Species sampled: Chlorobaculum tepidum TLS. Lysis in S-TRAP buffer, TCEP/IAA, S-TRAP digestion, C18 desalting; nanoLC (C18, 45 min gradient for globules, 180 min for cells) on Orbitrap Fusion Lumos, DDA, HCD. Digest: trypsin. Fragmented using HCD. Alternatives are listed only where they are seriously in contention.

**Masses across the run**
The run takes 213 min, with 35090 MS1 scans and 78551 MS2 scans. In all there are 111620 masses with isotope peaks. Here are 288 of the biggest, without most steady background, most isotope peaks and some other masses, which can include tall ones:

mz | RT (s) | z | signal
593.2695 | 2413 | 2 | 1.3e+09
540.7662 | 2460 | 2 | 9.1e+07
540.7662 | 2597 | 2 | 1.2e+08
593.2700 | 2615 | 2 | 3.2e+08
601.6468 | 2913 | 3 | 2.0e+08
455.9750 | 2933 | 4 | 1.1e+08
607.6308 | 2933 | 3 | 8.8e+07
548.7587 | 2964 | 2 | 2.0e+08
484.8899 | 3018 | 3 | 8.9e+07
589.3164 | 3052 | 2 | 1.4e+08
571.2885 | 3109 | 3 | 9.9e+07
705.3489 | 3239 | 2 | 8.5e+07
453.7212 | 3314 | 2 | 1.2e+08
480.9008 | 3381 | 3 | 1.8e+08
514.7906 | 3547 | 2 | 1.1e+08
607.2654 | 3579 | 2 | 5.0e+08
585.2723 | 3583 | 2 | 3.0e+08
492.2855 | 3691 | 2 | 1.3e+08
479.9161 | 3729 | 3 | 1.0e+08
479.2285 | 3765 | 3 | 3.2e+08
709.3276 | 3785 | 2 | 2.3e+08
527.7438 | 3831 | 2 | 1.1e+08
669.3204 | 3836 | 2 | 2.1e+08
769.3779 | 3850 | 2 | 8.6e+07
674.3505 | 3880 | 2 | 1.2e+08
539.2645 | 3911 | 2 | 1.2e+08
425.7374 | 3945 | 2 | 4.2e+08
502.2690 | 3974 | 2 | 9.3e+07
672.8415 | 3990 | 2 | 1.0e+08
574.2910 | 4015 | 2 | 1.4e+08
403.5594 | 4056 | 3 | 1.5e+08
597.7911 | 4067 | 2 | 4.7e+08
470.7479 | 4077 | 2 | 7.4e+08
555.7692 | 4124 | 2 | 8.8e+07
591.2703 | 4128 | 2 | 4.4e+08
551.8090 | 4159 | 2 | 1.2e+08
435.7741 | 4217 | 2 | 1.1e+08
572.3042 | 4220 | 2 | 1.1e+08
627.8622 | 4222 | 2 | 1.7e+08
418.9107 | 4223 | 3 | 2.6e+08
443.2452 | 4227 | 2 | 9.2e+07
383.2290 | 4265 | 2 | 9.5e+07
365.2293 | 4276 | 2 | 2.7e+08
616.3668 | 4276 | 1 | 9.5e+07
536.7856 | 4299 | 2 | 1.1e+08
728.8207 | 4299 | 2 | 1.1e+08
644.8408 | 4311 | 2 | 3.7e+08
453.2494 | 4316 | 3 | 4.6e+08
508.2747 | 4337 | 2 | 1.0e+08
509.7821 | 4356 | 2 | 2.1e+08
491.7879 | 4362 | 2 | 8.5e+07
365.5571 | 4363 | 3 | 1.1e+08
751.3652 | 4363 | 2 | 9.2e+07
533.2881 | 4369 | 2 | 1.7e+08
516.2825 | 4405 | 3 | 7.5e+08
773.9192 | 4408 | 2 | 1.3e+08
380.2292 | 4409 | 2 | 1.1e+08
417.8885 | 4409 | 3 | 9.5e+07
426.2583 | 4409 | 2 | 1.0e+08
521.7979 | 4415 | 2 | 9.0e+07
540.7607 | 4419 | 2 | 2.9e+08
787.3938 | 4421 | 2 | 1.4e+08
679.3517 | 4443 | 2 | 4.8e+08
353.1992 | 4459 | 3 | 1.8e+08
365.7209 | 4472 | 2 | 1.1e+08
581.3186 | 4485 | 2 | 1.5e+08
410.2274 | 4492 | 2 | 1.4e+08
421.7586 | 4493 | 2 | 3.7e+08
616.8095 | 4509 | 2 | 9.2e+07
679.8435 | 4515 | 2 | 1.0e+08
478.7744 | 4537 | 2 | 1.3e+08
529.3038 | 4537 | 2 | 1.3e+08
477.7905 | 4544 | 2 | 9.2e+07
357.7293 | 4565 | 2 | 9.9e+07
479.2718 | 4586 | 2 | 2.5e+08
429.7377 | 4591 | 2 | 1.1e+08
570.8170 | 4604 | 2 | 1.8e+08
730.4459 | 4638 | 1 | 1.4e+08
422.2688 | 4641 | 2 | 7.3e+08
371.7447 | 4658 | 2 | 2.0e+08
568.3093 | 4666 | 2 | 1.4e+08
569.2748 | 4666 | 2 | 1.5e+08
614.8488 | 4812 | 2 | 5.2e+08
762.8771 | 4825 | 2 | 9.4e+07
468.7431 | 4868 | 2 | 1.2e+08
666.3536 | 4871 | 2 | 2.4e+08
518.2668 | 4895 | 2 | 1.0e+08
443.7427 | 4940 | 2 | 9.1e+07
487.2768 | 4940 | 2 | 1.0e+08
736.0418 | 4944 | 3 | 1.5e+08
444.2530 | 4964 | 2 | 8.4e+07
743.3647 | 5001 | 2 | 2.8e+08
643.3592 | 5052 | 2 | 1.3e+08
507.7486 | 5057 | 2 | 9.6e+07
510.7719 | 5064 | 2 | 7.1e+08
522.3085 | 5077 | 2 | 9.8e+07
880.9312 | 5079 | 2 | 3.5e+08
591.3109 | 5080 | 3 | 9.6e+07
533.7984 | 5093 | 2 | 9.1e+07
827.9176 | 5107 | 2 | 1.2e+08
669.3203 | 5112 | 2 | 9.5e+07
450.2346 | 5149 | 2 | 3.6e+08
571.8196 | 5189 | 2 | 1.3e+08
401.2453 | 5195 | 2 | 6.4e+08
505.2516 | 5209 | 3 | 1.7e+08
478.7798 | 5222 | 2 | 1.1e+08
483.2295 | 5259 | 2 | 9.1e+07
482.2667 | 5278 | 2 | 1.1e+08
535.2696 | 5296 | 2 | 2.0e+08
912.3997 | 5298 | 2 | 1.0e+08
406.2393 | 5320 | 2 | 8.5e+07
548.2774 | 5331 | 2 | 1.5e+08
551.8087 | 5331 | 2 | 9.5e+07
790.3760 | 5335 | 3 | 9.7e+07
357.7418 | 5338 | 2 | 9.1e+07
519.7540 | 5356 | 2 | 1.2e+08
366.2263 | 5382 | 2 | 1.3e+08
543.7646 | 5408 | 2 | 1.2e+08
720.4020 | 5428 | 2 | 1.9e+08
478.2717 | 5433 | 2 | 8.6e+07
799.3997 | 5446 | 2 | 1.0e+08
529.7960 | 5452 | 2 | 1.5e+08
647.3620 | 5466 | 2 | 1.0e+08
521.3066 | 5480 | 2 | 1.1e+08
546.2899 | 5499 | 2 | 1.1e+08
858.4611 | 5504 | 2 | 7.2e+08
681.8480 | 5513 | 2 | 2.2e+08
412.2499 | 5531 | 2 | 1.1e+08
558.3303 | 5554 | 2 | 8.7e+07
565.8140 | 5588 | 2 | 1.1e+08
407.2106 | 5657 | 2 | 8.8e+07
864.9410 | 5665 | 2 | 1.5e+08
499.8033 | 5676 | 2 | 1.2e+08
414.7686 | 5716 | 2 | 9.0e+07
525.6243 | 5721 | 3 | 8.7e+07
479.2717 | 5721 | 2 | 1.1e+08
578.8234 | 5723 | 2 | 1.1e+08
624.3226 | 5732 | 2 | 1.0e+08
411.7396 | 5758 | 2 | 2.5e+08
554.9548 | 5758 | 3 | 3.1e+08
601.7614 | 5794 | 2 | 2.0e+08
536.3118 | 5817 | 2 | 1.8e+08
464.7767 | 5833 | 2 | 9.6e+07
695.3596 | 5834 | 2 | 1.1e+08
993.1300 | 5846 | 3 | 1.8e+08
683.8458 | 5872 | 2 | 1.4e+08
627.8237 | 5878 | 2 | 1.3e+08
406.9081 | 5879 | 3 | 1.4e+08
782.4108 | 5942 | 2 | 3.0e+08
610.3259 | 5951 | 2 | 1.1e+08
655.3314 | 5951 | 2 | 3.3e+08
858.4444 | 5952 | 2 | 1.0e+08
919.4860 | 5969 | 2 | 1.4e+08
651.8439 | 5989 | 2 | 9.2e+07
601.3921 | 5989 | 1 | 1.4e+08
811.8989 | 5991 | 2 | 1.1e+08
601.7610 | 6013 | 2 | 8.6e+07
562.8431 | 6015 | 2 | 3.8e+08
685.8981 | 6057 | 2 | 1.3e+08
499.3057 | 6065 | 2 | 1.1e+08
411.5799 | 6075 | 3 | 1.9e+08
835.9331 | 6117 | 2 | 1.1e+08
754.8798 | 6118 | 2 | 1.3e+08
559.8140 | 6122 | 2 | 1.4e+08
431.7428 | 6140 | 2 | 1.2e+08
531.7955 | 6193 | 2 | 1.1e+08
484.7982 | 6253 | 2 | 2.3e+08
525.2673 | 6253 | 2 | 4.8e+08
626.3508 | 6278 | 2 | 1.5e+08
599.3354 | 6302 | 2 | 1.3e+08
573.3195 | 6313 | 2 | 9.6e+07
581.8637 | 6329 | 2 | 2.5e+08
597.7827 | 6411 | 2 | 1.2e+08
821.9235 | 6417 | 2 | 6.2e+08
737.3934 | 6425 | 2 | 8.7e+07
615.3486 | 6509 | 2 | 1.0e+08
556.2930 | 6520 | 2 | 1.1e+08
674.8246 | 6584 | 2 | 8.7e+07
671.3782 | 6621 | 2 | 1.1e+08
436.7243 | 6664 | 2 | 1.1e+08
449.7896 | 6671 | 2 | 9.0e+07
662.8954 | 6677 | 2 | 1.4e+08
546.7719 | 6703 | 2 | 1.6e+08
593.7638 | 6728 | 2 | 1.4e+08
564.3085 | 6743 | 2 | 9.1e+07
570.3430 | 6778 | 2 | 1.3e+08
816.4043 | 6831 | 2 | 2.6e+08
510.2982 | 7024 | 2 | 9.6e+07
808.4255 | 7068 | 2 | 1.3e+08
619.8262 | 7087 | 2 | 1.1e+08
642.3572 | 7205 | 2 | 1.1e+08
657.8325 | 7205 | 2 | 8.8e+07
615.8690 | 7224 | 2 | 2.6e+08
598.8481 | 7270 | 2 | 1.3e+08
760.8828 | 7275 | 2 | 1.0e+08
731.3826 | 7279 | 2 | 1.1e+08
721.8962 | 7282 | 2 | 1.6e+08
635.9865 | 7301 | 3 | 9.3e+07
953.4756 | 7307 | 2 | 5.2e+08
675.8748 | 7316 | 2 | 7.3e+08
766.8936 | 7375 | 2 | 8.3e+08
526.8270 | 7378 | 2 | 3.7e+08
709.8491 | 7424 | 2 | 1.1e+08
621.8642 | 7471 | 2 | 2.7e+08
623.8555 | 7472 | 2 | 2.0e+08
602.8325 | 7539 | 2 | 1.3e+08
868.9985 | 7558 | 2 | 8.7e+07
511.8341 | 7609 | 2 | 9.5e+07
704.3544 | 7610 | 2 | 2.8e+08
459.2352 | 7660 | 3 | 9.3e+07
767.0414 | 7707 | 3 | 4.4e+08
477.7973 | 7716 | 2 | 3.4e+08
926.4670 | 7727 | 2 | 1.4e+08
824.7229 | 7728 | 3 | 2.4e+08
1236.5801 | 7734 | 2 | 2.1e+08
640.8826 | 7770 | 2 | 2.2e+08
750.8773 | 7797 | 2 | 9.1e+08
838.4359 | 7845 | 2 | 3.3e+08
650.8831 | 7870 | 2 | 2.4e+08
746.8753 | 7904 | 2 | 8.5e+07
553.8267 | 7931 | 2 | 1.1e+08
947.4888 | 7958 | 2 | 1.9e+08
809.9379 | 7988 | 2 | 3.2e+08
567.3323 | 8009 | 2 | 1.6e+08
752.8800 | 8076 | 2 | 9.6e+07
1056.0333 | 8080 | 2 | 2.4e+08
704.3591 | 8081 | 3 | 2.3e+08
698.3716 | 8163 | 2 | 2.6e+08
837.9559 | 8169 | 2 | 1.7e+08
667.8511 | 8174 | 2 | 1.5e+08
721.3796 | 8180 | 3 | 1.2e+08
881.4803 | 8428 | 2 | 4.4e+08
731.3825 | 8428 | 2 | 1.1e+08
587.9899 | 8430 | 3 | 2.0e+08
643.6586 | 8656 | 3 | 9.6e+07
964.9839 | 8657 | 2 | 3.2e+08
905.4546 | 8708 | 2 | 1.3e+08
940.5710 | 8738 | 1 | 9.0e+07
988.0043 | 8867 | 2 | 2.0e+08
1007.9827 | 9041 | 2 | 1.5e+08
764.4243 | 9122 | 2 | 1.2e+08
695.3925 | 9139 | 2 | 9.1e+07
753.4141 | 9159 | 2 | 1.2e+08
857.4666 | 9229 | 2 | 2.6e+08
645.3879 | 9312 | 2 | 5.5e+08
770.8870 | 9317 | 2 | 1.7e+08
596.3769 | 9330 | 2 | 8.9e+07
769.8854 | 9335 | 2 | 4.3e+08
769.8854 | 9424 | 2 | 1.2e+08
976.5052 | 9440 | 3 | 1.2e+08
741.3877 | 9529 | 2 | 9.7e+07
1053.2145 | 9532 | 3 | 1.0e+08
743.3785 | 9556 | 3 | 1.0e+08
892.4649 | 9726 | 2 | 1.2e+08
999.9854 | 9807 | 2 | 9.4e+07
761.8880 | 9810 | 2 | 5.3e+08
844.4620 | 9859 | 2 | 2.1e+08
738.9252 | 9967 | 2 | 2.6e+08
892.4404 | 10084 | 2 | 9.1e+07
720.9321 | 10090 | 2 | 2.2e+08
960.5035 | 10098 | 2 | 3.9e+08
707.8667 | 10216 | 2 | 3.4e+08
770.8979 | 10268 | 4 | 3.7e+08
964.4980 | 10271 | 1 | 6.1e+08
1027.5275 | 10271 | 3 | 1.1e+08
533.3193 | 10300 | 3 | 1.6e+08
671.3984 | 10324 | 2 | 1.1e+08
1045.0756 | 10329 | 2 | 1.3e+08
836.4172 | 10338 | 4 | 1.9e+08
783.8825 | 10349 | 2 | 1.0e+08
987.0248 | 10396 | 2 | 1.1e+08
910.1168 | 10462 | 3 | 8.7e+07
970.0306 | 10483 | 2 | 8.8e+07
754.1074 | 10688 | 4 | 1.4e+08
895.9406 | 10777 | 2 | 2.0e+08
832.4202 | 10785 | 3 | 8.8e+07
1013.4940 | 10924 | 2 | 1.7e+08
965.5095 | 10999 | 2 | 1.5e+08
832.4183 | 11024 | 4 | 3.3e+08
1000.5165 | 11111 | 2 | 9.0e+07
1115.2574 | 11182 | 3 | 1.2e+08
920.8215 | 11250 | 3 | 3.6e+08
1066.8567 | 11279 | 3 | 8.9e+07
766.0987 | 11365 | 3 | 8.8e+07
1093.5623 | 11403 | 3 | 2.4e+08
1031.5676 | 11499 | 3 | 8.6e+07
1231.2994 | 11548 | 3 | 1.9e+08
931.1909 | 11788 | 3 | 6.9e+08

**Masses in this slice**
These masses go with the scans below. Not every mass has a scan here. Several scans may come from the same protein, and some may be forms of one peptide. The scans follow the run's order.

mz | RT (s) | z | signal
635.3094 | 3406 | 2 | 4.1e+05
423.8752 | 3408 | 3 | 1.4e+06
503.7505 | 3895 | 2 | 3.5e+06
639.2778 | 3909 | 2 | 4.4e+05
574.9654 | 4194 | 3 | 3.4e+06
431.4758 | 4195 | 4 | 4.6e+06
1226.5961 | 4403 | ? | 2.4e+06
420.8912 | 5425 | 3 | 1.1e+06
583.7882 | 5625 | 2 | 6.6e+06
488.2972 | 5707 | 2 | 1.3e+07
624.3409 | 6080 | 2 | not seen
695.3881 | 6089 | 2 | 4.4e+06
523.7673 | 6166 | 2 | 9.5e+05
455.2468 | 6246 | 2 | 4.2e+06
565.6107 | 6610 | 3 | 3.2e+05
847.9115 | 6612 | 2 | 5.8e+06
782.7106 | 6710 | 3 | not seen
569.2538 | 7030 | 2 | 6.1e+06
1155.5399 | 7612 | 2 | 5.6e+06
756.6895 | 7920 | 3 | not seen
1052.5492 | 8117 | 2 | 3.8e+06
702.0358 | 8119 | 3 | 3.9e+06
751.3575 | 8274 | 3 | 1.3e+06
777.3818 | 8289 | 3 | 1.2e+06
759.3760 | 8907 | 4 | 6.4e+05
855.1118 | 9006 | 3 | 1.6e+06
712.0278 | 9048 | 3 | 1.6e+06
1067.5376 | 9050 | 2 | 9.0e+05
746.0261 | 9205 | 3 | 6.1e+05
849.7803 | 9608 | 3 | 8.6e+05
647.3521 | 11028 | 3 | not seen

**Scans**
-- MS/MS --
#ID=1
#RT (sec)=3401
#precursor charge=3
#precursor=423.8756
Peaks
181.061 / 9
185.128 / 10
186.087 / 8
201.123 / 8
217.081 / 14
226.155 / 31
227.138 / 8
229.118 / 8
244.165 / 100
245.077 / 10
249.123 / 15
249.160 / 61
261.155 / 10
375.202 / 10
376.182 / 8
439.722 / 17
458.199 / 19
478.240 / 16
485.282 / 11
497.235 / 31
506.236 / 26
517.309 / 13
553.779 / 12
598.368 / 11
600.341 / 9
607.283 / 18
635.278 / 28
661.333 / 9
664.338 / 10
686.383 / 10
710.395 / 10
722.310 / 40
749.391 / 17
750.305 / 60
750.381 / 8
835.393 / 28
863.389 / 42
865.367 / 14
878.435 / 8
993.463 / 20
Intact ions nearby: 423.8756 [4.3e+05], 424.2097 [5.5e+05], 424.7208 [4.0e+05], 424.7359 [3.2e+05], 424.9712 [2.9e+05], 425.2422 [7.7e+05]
Fragment matches: 244.17 [y2]; 749.39 [y6]; 375.20 [y6++]; 878.44 [y7]; 439.72 [y7++]; 993.46 [y8]; 497.24 [y8++]; 553.78 [y9++]; 226.16 [y2-H2O]; 227.14 [y2-NH3]; 249.16 [a2]; 458.20 [int(DEGR)]; 506.24 [int(EGRY)]
Proposed peptides:
1. YLDEGRYEPK | 0.99
From: Threonine synthase (thrC, Q8KAW6)

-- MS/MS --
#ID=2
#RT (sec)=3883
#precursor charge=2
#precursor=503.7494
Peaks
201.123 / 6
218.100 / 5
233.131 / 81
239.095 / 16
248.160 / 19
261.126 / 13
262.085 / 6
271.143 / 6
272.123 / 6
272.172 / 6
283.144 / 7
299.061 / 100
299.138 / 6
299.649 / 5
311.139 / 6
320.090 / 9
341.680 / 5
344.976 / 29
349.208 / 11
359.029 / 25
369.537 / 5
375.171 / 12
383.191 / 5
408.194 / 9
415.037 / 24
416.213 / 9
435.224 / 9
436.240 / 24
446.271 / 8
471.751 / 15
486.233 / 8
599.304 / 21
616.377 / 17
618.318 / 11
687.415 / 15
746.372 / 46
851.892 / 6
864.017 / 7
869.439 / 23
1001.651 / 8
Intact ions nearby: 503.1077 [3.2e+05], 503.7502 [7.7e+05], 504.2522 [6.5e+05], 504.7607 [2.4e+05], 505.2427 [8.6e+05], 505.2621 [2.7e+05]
Fragment matches: 248.16 [y2]; 349.21 [y3]; 436.24 [y4]; 599.30 [y5]; 746.37 [y6]; 261.13 [b2]; 408.19 [b3]; 233.13 [a2]; 471.75 [p-CH4SO++]
Proposed peptides:
1. M(ox)IFYSTTK | 0.99
From: Threonine synthase (thrC, Q8KAW6)

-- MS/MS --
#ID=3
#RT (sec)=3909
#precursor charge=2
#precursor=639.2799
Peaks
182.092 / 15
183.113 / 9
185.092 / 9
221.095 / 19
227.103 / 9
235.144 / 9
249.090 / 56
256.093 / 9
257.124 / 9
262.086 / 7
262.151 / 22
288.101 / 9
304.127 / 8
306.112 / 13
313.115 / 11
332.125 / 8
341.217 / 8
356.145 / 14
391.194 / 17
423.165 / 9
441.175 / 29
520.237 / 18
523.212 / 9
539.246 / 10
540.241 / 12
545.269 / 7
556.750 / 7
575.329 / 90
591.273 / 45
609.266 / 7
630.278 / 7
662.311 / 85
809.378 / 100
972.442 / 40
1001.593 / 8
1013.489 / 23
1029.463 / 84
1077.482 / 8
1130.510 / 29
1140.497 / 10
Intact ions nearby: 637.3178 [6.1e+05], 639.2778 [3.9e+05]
Fragment matches: 262.15 [y2]; 391.19 [y3]; 520.24 [y4]; 591.27 [y5]; 662.31 [y6]; 809.38 [y7]; 972.44 [y8]; 1029.46 [y9]; 1130.51 [y10]; 249.09 [b2]; 306.11 [b3]; 556.75 [y10-H2O++]; 185.09 [b2-CH4SO]; 288.10 [b3-H2O]; 221.10 [a2]
Proposed peptides:
1. M(ox)TGYFAAEESR | 0.99
From: Threonine synthase (thrC, Q8KAW6)

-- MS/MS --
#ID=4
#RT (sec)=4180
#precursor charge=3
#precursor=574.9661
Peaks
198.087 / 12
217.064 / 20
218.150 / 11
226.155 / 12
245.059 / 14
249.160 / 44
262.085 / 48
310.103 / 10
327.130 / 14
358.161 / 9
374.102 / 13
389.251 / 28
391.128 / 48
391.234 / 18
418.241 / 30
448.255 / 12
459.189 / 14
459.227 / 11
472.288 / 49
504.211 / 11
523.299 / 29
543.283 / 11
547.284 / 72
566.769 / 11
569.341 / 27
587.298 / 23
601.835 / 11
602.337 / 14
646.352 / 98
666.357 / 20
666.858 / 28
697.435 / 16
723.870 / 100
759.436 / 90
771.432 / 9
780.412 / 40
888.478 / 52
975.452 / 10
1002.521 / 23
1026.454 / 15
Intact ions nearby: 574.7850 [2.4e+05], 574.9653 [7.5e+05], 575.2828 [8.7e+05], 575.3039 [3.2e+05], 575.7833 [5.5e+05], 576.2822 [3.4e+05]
Against scan 1, the neutral mass is about 453.27 Da heavier. Shifted by that mass, divided by the ion's charge: that scan's y2 to 697.44 (y6 here), y6++ to 601.84 (y10++ here), y7++ to 666.36 (y11++ here), y8++ to 723.87 (y12++ here), y9++ to 780.41 (y13++ here).
Fragment matches: 472.29 [y4]; 697.44 [y6]; 601.84 [y10++]; 666.36 [y11++]; 723.87 [y12++]; 780.41 [y13++]; 1026.45 [b8]; 249.16 [a2]; 358.16 [int(LDE)]; 602.34 [y10++ 13C]; 666.86 [y11++ 13C]
Proposed peptides:
1. YLDEGRYEPKPTVR | 0.90
From: Threonine synthase (thrC, Q8KAW6)
Looks chimeric with: M(ox)NELVEAATR (2+, m/z 575.28): 262.09 [b2]; 391.13 [b3]; 418.24 [y4]; 504.21 [b4]; 547.28 [y5]; 646.35 [y6]; 759.44 [y7]; 888.48 [y8]; 1002.52 [y9]

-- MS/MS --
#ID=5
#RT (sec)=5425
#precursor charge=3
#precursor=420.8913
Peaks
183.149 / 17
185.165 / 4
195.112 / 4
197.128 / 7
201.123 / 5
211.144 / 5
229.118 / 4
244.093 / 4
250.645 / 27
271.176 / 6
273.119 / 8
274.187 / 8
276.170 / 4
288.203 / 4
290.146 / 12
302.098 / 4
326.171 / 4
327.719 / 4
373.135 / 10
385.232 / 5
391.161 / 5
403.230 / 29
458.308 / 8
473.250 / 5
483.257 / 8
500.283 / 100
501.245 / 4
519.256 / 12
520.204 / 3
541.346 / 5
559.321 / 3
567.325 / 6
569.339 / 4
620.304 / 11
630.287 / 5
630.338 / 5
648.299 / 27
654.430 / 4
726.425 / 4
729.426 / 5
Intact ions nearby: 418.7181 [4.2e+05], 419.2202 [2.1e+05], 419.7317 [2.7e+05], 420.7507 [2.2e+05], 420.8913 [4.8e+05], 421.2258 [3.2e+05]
Fragment matches: 290.15 [y2]; 403.23 [y3]; 500.28 [y4]; 250.65 [y4++]; 276.17 [b2]; 519.26 [b5]; 648.30 [b6]; 273.12 [y2-NH3]; 483.26 [y4-NH3]; 501.25 [b5-H2O]; 630.29 [b6-H2O]; 620.30 [a6]; 183.15 [int(IP-CO)]; 201.12 [int(LD-CO)]; 211.14 [int(IP)]; 229.12 [int(LD)]; 244.09 [int(AGD)]; 302.10 [int(GDE)]; 326.17 [int(PLD)]; 373.14 [int(AGDE)]; 391.16 [int(FAGD)]
Proposed peptides:
1. KFAGDEIPLDR | 0.99
From: Threonine synthase (thrC, Q8KAW6)

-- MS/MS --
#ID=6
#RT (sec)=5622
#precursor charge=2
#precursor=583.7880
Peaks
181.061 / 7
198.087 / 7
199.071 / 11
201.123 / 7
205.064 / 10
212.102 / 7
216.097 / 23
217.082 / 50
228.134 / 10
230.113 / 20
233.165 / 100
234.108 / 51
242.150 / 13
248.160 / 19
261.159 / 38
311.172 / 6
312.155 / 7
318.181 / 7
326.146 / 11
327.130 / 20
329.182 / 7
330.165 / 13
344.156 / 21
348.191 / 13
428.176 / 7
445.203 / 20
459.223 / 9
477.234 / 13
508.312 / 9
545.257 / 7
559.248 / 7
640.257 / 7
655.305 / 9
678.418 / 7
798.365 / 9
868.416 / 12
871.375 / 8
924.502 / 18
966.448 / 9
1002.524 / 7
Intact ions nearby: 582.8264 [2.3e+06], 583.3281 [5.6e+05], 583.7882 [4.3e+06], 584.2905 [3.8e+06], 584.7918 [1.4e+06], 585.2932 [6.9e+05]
Fragment matches: 234.11 [y2]; 261.16 [b2]; 348.19 [b3]; 477.23 [b4]; 216.10 [y2-H2O]; 217.08 [y2-NH3]; 344.16 [y3-H2O]; 445.20 [y4-H2O]; 559.25 [y5-H2O]; 459.22 [b4-H2O]; 233.17 [a2]; 201.12 [int(LS)]; 212.10 [int(TQ-H2O)]; 228.13 [int(LN)]; 230.11 [int(TQ)]; 311.17 [int(LNT-H2O)]; 312.16 [int(LSE-H2O)]; 329.18 [int(LNT)]; 330.17 [int(LSE)]
Proposed peptides:
1. FLSELNTQTN | 0.90
From: Threonine synthase (thrC, Q8KAW6)

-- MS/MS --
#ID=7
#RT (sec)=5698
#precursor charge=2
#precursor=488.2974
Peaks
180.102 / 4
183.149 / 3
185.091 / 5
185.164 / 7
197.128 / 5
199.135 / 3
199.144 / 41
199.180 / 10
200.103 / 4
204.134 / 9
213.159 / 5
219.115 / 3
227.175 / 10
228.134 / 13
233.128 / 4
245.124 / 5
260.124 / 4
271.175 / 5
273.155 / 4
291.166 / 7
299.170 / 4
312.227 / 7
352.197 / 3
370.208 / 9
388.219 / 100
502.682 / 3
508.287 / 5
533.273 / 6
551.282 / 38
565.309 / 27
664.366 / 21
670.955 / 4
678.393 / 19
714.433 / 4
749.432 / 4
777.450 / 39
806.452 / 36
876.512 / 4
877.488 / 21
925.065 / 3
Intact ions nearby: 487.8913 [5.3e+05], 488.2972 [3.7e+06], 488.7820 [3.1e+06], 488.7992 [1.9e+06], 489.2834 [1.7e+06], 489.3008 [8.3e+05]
Fragment matches: 204.13 [y2]; 291.17 [y3]; 388.22 [y4]; 551.28 [y5]; 664.37 [y6]; 777.45 [y7]; 876.51 [y8]; 199.14 [b2]; 312.23 [b3]; 273.16 [y3-H2O]; 370.21 [y4-H2O]; 533.27 [y5-H2O]; 185.09 [int(PS)]; 185.16 [int(VL-CO)]; 199.18 [int(LL-CO)]; 213.16 [int(VL)]; 227.18 [int(LL)]
Proposed peptides:
1. VVLLYPSGK | 0.99
From: Threonine synthase (thrC, Q8KAW6)
Looks chimeric with: VAGAIGFSVR (2+, m/z 488.78): 228.13 [b3]; 299.17 [b4]; 508.29 [y4]; 565.31 [y5]; 678.39 [y6]; 749.43 [y7]; 806.45 [y8]; 877.49 [y9]

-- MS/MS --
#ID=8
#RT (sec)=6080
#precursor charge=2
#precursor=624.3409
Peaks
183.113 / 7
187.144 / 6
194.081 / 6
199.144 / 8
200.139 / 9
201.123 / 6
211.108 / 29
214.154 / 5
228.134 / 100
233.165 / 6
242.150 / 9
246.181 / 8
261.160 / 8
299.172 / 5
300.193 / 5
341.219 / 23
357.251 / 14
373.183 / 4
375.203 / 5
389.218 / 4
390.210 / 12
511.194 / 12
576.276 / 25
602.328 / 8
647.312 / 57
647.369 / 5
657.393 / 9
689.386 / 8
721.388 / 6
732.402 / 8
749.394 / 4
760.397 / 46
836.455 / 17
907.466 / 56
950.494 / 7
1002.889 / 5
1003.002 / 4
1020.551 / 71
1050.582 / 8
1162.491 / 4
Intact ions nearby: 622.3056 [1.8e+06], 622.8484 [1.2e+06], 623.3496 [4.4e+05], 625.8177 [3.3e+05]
Fragment matches: 390.21 [y3]; 576.28 [y5]; 647.31 [y6]; 760.40 [y7]; 907.47 [y8]; 1020.55 [y9]; 228.13 [b2]; 341.22 [b3]; 373.18 [y3-NH3]; 211.11 [b2-NH3]; 200.14 [a2]; 214.15 [int(QL-CO)]; 233.17 [int(LF-CO)]; 242.15 [int(QL)]; 261.16 [int(LF)]; 389.22 [int(QLF)]
Proposed peptides:
1. VQLFIAGESQR | 0.99
From: tRNA threonylcarbamoyladenosine biosynthesis protein TsaE (CT0138, Q8KG30)
Looks chimeric with: INANFTNLDVK (2+, m/z 624.83): 246.18 [y2]; 299.17 [b3]; 689.39 [y6]; 836.46 [y7]; 950.49 [y8]

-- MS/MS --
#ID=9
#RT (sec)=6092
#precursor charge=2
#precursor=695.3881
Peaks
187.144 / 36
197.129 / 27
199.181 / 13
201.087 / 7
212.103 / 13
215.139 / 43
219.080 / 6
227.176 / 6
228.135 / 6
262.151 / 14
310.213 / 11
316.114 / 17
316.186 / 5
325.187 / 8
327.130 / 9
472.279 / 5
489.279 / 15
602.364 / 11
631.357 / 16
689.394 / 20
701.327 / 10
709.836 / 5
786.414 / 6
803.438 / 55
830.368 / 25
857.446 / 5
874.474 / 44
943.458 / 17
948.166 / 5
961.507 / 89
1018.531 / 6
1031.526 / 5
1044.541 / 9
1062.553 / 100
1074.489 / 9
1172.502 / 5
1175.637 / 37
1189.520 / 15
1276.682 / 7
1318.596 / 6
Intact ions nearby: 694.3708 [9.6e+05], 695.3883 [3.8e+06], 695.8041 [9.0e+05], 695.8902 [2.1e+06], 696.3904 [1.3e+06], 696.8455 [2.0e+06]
Fragment matches: 262.15 [y2]; 489.28 [y4]; 602.36 [y5]; 689.39 [y6]; 803.44 [y7]; 874.47 [y8]; 961.51 [y9]; 1062.55 [y10]; 1175.64 [y11]; 1276.68 [y12]; 215.14 [b2]; 786.41 [y7-NH3]; 857.45 [y8-NH3]; 1044.54 [y10-H2O]; 197.13 [b2-H2O]; 310.21 [b3-H2O]; 187.14 [a2]; 228.14 [int(IN)]; 316.19 [int(TLT)]
Proposed peptides:
1. LTLTSANSINISR | 0.99
From: Threonine synthase (thrC, Q8KAW6)

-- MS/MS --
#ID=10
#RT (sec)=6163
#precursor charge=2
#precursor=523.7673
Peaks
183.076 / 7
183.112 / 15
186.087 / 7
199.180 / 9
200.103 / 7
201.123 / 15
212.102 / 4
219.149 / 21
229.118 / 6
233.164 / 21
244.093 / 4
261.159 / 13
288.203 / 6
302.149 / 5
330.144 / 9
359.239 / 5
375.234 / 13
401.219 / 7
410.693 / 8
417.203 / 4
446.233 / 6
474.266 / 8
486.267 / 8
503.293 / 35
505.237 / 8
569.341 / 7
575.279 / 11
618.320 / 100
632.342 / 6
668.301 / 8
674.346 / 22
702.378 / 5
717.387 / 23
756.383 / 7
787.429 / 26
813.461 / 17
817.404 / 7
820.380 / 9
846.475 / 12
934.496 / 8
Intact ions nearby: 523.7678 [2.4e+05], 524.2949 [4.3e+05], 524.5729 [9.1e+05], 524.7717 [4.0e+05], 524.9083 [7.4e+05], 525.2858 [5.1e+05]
Fragment matches: 288.20 [y2]; 375.23 [y3]; 503.29 [y4]; 618.32 [y5]; 717.39 [y6]; 183.08 [b2]; 330.14 [b3]; 486.27 [y4-NH3]; 302.15 [a3]
Proposed peptides:
1. (pyro)-QAFVDQSLR | 0.99
From: Threonine synthase (thrC, Q8KAW6)
Looks chimeric with: IFIVEAAER (2+, m/z 524.30): 261.16 [b2]; 446.23 [y4]; 575.28 [y5]; 674.35 [y6]; 787.43 [y7]; 934.50 [y8]

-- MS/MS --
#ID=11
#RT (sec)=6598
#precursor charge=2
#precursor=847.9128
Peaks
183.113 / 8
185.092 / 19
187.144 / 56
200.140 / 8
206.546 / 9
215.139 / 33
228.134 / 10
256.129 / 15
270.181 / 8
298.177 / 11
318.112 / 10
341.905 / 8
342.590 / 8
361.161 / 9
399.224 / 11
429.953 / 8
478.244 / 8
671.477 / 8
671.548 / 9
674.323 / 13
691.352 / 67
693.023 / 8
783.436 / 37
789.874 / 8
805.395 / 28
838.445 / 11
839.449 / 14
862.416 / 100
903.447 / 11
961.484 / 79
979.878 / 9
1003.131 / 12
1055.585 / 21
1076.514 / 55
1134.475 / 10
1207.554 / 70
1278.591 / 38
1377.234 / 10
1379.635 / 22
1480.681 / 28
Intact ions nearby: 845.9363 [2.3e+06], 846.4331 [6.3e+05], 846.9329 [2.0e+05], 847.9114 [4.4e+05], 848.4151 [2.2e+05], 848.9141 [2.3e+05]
Fragment matches: 691.35 [y6]; 805.40 [y7]; 862.42 [y8]; 961.48 [y9]; 1076.51 [y10]; 1207.55 [y11]; 1278.59 [y12]; 1379.64 [y13]; 1480.68 [y14]; 215.14 [b2]; 674.32 [y6-NH3]; 298.18 [b3-H2O]; 399.22 [b4-H2O]; 187.14 [a2]; 185.09 [int(PS)]; 318.11 [int(AMD)]
Proposed peptides:
1. TLTTAMDVGNPSNFAR | 0.99
From: Threonine synthase (thrC, Q8KAW6)

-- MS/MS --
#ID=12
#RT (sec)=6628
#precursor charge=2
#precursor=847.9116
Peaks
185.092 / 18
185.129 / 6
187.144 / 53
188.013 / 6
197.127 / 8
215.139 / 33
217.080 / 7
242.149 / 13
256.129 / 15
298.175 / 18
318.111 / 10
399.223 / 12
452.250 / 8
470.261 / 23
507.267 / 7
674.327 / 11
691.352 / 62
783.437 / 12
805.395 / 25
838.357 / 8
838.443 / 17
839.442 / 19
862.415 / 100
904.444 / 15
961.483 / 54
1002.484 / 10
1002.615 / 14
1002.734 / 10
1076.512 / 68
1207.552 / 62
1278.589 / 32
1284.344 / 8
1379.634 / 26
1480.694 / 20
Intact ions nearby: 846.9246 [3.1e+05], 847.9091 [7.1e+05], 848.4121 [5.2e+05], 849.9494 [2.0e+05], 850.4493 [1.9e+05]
The same precursor as scan 11. The peaks in common include scan 11's y7, y8, y9, y10, y11, y12, y13 and y14.
Fragment matches: 507.27 [y4]; 691.35 [y6]; 805.40 [y7]; 862.42 [y8]; 961.48 [y9]; 1076.51 [y10]; 1207.55 [y11]; 1278.59 [y12]; 1379.63 [y13]; 1480.69 [y14]; 215.14 [b2]; 674.33 [y6-NH3]; 197.13 [b2-H2O]; 298.18 [b3-H2O]; 399.22 [b4-H2O]; 470.26 [b5-H2O]; 187.14 [a2]; 185.09 [int(PS)]; 318.11 [int(AMD)]
Proposed peptides:
1. TLTTAMDVGNPSNFAR | 0.99
From: Threonine synthase (thrC, Q8KAW6)

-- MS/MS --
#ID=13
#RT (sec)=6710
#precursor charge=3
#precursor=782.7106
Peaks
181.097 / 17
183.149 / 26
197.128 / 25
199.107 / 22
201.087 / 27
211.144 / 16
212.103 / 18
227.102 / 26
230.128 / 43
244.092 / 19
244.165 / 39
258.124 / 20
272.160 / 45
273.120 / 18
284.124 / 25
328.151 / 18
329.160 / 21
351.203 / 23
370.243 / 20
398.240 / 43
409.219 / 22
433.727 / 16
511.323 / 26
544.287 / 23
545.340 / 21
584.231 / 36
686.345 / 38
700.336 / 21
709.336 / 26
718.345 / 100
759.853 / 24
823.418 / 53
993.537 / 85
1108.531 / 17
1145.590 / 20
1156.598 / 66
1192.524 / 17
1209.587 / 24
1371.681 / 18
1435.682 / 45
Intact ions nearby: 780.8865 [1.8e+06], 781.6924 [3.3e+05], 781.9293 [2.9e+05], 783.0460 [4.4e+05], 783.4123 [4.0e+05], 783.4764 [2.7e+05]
Fragment matches: 244.17 [y2]; 1108.53 [y9]; 1209.59 [y10]; 1435.68 [y12]; 718.35 [y12++]; 823.42 [y14++]; 201.09 [b2]; 351.20 [y6-H2O++]; 1145.59 [y10-CH4SO]; 1371.68 [y12-CH4SO]; 686.35 [y12-CH4SO++]; 709.34 [y12-H2O++]; 284.12 [b3-H2O]; 584.23 [b6-H2O]; 273.12 [int(TGN)]; 328.15 [int(PET)]
Proposed peptides:
1. EATGNEVPLPETMEEIM(ox)SKPK | 0.70
2. EATGNEVPLPETM(ox)EEIMSKPK | 0.20
Same sequence; the site is what is uncertain.
From: Threonine synthase (thrC, Q8KAW6)

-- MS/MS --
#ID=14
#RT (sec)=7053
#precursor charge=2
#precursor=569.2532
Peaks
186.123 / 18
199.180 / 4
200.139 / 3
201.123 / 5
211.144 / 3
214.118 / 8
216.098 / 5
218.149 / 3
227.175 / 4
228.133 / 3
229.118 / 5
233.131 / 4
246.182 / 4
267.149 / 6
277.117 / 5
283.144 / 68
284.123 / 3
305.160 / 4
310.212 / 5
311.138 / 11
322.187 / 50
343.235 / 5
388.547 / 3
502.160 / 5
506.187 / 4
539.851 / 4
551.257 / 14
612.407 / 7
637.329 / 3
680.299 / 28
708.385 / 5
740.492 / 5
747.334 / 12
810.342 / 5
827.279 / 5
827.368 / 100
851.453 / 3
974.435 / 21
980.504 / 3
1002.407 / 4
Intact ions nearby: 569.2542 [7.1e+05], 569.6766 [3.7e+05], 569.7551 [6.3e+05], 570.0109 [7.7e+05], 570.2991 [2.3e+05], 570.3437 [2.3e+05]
Fragment matches: 322.19 [y2]; 551.26 [y4]; 680.30 [y5]; 827.37 [y6]; 974.44 [y7]; 311.14 [b2]; 305.16 [y2-NH3]; 810.34 [y6-NH3]; 283.14 [a2]; 277.12 [int(FE)]; 506.19 [int(FEND)]
Proposed peptides:
1. YFFENDFR | 0.99
From: Threonine synthase (thrC, Q8KAW6)

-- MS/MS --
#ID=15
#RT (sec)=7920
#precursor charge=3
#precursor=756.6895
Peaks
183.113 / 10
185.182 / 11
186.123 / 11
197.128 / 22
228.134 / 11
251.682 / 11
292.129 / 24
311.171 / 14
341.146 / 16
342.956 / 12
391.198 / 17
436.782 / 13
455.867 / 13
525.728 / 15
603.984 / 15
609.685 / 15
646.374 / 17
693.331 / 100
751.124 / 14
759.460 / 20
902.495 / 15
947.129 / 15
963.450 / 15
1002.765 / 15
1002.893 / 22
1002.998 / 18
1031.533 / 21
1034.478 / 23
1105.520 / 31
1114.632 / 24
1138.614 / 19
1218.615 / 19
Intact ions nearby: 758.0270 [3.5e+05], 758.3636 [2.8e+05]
Fragment matches: 963.45 [y9]; 1034.48 [y10]; 1105.52 [y11]; 1218.62 [y12]; 525.73 [b9++]
Proposed peptides:
1. M(ox)M(ox)GFPIGHFIAASNANDSVTR | 0.60
From: Threonine synthase (thrC, Q8KAW6), if the peptide is right

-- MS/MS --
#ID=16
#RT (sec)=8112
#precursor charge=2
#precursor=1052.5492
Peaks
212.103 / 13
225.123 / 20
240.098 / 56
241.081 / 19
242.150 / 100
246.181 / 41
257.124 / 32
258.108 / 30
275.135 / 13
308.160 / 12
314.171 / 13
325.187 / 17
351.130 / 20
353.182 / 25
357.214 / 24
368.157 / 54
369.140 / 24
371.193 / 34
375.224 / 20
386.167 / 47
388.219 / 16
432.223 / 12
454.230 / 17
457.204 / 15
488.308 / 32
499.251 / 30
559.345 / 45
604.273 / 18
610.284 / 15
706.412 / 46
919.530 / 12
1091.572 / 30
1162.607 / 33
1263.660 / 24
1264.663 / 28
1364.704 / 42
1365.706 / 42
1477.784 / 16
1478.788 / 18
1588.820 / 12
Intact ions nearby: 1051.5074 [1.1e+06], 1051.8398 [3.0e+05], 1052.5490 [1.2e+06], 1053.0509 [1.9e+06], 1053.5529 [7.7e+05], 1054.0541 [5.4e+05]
Fragment matches: 246.18 [y2]; 375.22 [y3]; 488.31 [y4]; 559.35 [y5]; 706.41 [y6]; 919.53 [y8]; 1091.57 [y10]; 1162.61 [y11]; 1263.66 [y12]; 1364.70 [y13]; 1477.78 [y14]; 242.15 [b2]; 371.19 [b3]; 499.25 [b4]; 357.21 [y3-H2O]; 1588.82 [y15-NH3]; 225.12 [b2-NH3]; 353.18 [b3-H2O]; 610.28 [b5-NH3]; 240.10 [int(QE-H2O)]; 257.12 [int(QQ)]; 258.11 [int(QE)]; 314.17 [int(ALE)]; 368.16 [int(QEQ-H2O)]; 386.17 [int(QEQ)]; 432.22 [int(NVFA)]; 1264.66 [y12 13C]; 1365.71 [y13 13C]; 1478.79 [y14 13C]
Proposed peptides:
1. LQEQQLTTAGDNVFALEVK | 0.99
From: Threonine synthase (thrC, Q8KAW6)

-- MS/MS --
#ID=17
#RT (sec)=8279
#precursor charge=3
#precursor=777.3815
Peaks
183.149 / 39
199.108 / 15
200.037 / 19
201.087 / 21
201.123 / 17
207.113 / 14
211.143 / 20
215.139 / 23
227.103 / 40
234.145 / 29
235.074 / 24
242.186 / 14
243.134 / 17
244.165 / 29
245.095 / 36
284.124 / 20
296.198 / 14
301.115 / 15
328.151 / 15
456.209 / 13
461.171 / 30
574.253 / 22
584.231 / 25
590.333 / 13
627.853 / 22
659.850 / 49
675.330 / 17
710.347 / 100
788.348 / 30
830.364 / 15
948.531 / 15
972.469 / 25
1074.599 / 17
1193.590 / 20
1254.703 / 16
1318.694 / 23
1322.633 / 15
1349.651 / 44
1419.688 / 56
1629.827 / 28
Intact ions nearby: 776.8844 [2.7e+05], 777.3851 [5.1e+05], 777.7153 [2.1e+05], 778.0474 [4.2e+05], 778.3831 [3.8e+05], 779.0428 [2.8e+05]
Fragment matches: 244.17 [y2]; 590.33 [y5]; 1193.59 [y10]; 1322.63 [y11]; 1419.69 [y12]; 710.35 [y12++]; 1629.83 [y14]; 201.09 [b2]; 284.12 [b3-H2O]; 584.23 [b6-H2O]; 301.12 [int(GNE)]; 328.15 [int(PET)]
Proposed peptides:
1. EATGNEVPLPETMEEIMSKPK | 0.90
From: Threonine synthase (thrC, Q8KAW6)

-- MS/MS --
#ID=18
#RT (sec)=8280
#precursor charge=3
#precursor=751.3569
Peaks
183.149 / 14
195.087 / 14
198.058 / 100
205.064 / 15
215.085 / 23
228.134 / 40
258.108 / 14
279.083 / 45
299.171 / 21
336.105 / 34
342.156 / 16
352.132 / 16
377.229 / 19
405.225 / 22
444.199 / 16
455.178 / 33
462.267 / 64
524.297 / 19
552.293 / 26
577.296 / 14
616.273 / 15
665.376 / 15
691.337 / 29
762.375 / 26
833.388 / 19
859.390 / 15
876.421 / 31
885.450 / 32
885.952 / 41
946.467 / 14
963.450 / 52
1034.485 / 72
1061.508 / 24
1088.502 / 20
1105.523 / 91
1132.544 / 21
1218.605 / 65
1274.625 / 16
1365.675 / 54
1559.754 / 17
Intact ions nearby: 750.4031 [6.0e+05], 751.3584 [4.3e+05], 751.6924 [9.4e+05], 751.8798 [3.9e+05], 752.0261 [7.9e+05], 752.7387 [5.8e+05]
Fragment matches: 462.27 [y4]; 577.30 [y5]; 691.34 [y6]; 762.38 [y7]; 876.42 [y8]; 963.45 [y9]; 1034.49 [y10]; 1105.52 [y11]; 1218.61 [y12]; 1365.68 [y13]; 1559.75 [y15]; 885.45 [y17++]; 279.08 [b2]; 336.11 [b3]; 444.20 [b8++]; 859.39 [y8-NH3]; 1088.50 [y11-NH3]; 215.09 [b2-CH4SO]; 195.09 [int(GH)]; 342.16 [int(GHF)]; 405.23 [int(PIGH)]; 552.29 [int(PIGHF)]; 665.38 [int(PIGHFI)]; 885.95 [y17++ 13C]
Proposed peptides:
1. M(ox)MGFPIGHFIAASNANDSVTR | 0.50
2. MM(ox)GFPIGHFIAASNANDSVTR | 0.50
Same sequence; the site is what is uncertain.
From: Threonine synthase (thrC, Q8KAW6)

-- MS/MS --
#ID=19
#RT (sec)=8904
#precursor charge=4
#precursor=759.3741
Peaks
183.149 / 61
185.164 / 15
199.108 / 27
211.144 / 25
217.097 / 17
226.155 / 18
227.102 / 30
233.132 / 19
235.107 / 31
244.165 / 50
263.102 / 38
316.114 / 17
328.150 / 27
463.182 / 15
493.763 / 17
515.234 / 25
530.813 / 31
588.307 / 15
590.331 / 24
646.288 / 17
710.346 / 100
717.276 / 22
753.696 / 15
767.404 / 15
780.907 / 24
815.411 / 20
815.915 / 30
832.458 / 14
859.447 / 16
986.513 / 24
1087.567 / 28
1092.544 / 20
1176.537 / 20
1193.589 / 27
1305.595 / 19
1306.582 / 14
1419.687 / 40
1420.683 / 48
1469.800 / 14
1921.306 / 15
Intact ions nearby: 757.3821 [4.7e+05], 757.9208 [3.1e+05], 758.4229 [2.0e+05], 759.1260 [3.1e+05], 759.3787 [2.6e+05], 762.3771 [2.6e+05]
Fragment matches: 244.17 [y2]; 590.33 [y5]; 832.46 [y7]; 1092.54 [y9]; 1193.59 [y10]; 1419.69 [y12]; 710.35 [y12++]; 815.41 [y14++]; 263.10 [b2]; 463.18 [b4]; 1305.60 [b12]; 226.16 [y2-H2O]; 235.11 [a2]; 183.15 [int(PL-CO)]; 199.11 [int(PE-CO)]; 211.14 [int(PL)]; 227.10 [int(PE)]; 316.11 [int(DEA)]; 328.15 [int(PET)]; 717.28 [int(PETMEE)]; 815.92 [y14++ 13C]; 1420.68 [y12 13C]
Proposed peptides:
1. FDEAIKEATGNEVPLPETMEEIMSKPK selected as M+1 | 0.85
From: Threonine synthase (thrC, Q8KAW6)

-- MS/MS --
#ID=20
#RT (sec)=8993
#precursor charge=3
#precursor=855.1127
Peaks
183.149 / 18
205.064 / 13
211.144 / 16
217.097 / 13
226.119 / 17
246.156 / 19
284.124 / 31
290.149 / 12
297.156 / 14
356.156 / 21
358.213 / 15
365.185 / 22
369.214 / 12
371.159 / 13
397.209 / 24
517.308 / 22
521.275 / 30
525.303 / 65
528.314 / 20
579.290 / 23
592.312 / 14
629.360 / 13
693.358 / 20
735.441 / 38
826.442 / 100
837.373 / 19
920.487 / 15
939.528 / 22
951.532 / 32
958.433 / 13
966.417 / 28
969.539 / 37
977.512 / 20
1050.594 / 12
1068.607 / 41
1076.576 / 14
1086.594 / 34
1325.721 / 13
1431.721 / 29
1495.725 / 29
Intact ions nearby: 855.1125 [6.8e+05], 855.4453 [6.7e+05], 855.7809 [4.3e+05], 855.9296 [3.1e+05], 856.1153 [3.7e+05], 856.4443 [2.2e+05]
Fragment matches: 365.19 [y3]; 521.28 [y5]; 592.31 [y6]; 693.36 [y7]; 920.49 [y9]; 977.51 [y10]; 1495.73 [y15]; 525.30 [b5]; 735.44 [b7]; 969.54 [b9]; 1068.61 [b10]; 528.31 [y6-CH4SO]; 629.36 [y7-CH4SO]; 1076.58 [y11-CH4SO]; 1431.72 [y15-CH4SO]; 951.53 [b9-H2O]; 1050.59 [b10-H2O]; 183.15 [int(LP-CO)]; 211.14 [int(LP)]; 284.12 [int(PDA)]; 356.16 [int(PSGN)]; 358.21 [int(PIF)]; 397.21 [int(PDAL)]
Proposed peptides:
1. KPDALPIFSVPSGNYGNLTAGVM(ox)AK | 0.90
From: Threonine synthase (thrC, Q8KAW6)

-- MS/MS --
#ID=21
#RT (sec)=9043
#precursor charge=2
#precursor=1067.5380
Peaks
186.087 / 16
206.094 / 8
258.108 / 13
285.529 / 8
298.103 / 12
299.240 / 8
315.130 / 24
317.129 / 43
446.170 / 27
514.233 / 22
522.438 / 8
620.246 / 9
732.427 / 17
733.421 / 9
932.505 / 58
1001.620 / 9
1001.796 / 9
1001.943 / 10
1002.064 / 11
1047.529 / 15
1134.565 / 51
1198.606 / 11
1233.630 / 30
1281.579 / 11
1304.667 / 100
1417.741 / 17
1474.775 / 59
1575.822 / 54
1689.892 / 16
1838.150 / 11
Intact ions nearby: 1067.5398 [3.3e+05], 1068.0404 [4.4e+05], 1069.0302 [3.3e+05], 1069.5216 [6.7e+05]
Fragment matches: 732.43 [y6]; 932.51 [y8]; 1047.53 [y9]; 1134.57 [y10]; 1233.63 [y11]; 1304.67 [y12]; 1417.74 [y13]; 1474.78 [y14]; 1575.82 [y15]; 317.13 [b3]; 446.17 [b4]; 186.09 [int(GQ)]; 258.11 [int(QE)]; 315.13 [int(GQE)]
Proposed peptides:
1. MGQEITGIAVSDAETLETIR | 0.99
From: Threonine synthase (thrC, Q8KAW6)

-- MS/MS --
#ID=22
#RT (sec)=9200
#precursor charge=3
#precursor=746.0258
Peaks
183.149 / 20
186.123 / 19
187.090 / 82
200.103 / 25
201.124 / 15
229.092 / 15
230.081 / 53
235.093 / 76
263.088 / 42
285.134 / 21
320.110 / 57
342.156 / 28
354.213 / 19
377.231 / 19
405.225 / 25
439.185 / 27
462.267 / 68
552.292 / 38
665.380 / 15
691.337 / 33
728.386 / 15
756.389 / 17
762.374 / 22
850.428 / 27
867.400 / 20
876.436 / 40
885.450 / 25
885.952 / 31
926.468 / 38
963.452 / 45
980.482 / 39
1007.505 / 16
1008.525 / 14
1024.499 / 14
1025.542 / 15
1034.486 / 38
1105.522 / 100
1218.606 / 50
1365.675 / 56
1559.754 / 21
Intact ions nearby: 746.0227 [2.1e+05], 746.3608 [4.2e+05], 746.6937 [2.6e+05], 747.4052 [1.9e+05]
Fragment matches: 462.27 [y4]; 691.34 [y6]; 762.37 [y7]; 963.45 [y9]; 1034.49 [y10]; 1105.52 [y11]; 1218.61 [y12]; 1365.68 [y13]; 1559.75 [y15]; 885.45 [y17++]; 263.09 [b2]; 320.11 [b3]; 235.09 [a2]; 201.12 [int(VT)]; 285.13 [int(HF)]; 342.16 [int(GHF)]; 405.23 [int(PIGH)]; 552.29 [int(PIGHF)]; 665.38 [int(PIGHFI)]; 885.95 [y17++ 13C]
Proposed peptides:
1. MMGFPIGHFIAASNANDSVTR | 0.99
From: Threonine synthase (thrC, Q8KAW6)

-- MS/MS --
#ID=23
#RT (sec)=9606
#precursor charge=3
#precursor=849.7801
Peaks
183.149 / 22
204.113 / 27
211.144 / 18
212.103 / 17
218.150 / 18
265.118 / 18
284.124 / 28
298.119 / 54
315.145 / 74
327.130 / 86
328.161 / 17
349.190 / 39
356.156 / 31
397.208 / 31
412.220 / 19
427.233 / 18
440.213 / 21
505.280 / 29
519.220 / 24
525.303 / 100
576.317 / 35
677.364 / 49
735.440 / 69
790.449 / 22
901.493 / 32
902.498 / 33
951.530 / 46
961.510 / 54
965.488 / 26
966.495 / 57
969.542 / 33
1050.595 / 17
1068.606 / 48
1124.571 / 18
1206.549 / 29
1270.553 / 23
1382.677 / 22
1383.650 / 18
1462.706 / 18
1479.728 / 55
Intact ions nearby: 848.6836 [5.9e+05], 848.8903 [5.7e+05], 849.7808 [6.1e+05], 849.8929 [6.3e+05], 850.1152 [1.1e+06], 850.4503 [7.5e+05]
Against scan 20, this peptide measures about 16.00 Da lighter. Shared peaks include scan 20's b5, b7, b9 and b10. Shifted by that mass: scan 20's y3 to 349.19, y5 to 505.28, y6 to 576.32, y7 to 677.36, y10 to 961.51.
Fragment matches: 218.15 [y2]; 349.19 [y3]; 505.28 [y5]; 576.32 [y6]; 677.36 [y7]; 790.45 [y8]; 961.51 [y10]; 1124.57 [y11]; 1382.68 [y14]; 1479.73 [y15]; 412.22 [b4]; 525.30 [b5]; 735.44 [b7]; 969.54 [b9]; 1068.61 [b10]; 1462.71 [y15-NH3]; 951.53 [b9-H2O]; 1050.60 [b10-H2O]; 183.15 [int(LP-CO)]; 211.14 [int(LP)]; 284.12 [int(PDA)]; 356.16 [int(PSGN)]; 397.21 [int(PDAL)]; 519.22 [int(PSGNY)]
Proposed peptides:
1. KPDALPIFSVPSGNYGNLTAGVMAK | 0.99
From: Threonine synthase (thrC, Q8KAW6)

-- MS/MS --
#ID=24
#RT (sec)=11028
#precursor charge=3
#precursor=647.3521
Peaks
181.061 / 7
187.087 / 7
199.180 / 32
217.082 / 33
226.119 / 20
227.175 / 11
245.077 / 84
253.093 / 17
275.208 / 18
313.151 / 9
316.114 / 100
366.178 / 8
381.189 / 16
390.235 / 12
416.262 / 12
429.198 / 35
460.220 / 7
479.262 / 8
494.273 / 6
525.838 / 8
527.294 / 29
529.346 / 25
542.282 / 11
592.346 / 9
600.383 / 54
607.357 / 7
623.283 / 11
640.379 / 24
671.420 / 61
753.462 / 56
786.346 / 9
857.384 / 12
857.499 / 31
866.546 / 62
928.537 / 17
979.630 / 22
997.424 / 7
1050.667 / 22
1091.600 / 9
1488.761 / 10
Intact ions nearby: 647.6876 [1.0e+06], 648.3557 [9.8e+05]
Fragment matches: 416.26 [y3]; 529.35 [y4]; 600.38 [y5]; 671.42 [y6]; 857.50 [y7]; 928.54 [y8]; 1091.60 [y9]; 1488.76 [y12]; 227.18 [b2]; 199.18 [a2]; 313.15 [int(PQS)]; 460.22 [int(PQSF)]; 623.28 [int(PQSFY)]; 786.35 [int(PQSFYY)]
Proposed peptides:
1. LIPQSFYYAWAALQLR | 0.99
From: Threonine synthase (thrC, Q8KAW6)

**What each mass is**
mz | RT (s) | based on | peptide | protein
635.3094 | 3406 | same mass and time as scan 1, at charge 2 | YLDEGRYEPK | thrC
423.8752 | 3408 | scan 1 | YLDEGRYEPK | thrC
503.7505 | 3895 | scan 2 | M(ox)IFYSTTK | thrC
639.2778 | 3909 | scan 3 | M(ox)TGYFAAEESR | thrC
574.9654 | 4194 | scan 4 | YLDEGRYEPKPTVR | thrC
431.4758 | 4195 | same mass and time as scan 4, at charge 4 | YLDEGRYEPKPTVR | thrC
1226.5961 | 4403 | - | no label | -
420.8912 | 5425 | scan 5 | KFAGDEIPLDR | thrC
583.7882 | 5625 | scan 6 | FLSELNTQTN | thrC
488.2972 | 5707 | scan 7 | VVLLYPSGK | thrC
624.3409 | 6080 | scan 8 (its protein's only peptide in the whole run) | VQLFIAGESQR | tRNA threonylcarbamoyladenosine biosynthesis protein TsaE (Q8KG30) (rests on one peptide)
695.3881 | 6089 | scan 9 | LTLTSANSINISR | thrC
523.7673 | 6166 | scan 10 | (pyro)-QAFVDQSLR | thrC
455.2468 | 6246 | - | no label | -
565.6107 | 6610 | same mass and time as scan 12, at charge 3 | TLTTAMDVGNPSNFAR | thrC
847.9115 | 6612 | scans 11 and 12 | TLTTAMDVGNPSNFAR | thrC
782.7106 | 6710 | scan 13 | EATGNEVPLPETMEEIM(ox)SKPK (site uncertain) | thrC
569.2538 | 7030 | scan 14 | YFFENDFR | thrC
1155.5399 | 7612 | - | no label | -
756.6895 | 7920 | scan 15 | M(ox)M(ox)GFPIGHFIAASNANDSVTR (uncertain) | thrC, if the peptide is right
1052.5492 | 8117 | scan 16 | LQEQQLTTAGDNVFALEVK | thrC
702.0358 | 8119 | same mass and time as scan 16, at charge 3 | LQEQQLTTAGDNVFALEVK | thrC
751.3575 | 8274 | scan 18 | M(ox)MGFPIGHFIAASNANDSVTR (site uncertain) | thrC
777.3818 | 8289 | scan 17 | EATGNEVPLPETMEEIMSKPK | thrC
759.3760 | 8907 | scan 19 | FDEAIKEATGNEVPLPETMEEIMSKPK selected as M+1 | thrC
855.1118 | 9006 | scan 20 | KPDALPIFSVPSGNYGNLTAGVM(ox)AK | thrC
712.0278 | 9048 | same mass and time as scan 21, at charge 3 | MGQEITGIAVSDAETLETIR | thrC
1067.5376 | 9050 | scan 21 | MGQEITGIAVSDAETLETIR | thrC
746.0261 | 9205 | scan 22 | MMGFPIGHFIAASNANDSVTR | thrC
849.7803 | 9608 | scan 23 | KPDALPIFSVPSGNYGNLTAGVMAK | thrC
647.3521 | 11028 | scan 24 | LIPQSFYYAWAALQLR | thrC

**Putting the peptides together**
- Scans 1, 2, 3, 4, 5, 6, 7, 9, 10, 11, 12, 13, 14, 16, 17, 18, 19, 20, 21, 22, 23 and 24: 18 peptides of Threonine synthase (thrC, Q8KAW6). These scans cover residues 1-8, 61-71, 117-127, 155-163, 167-185, 197-205, 208-236, 239-314, 317-324, 326-345, 391-417 and 432-441 of its 441 residues. Scan 15 may belong here too.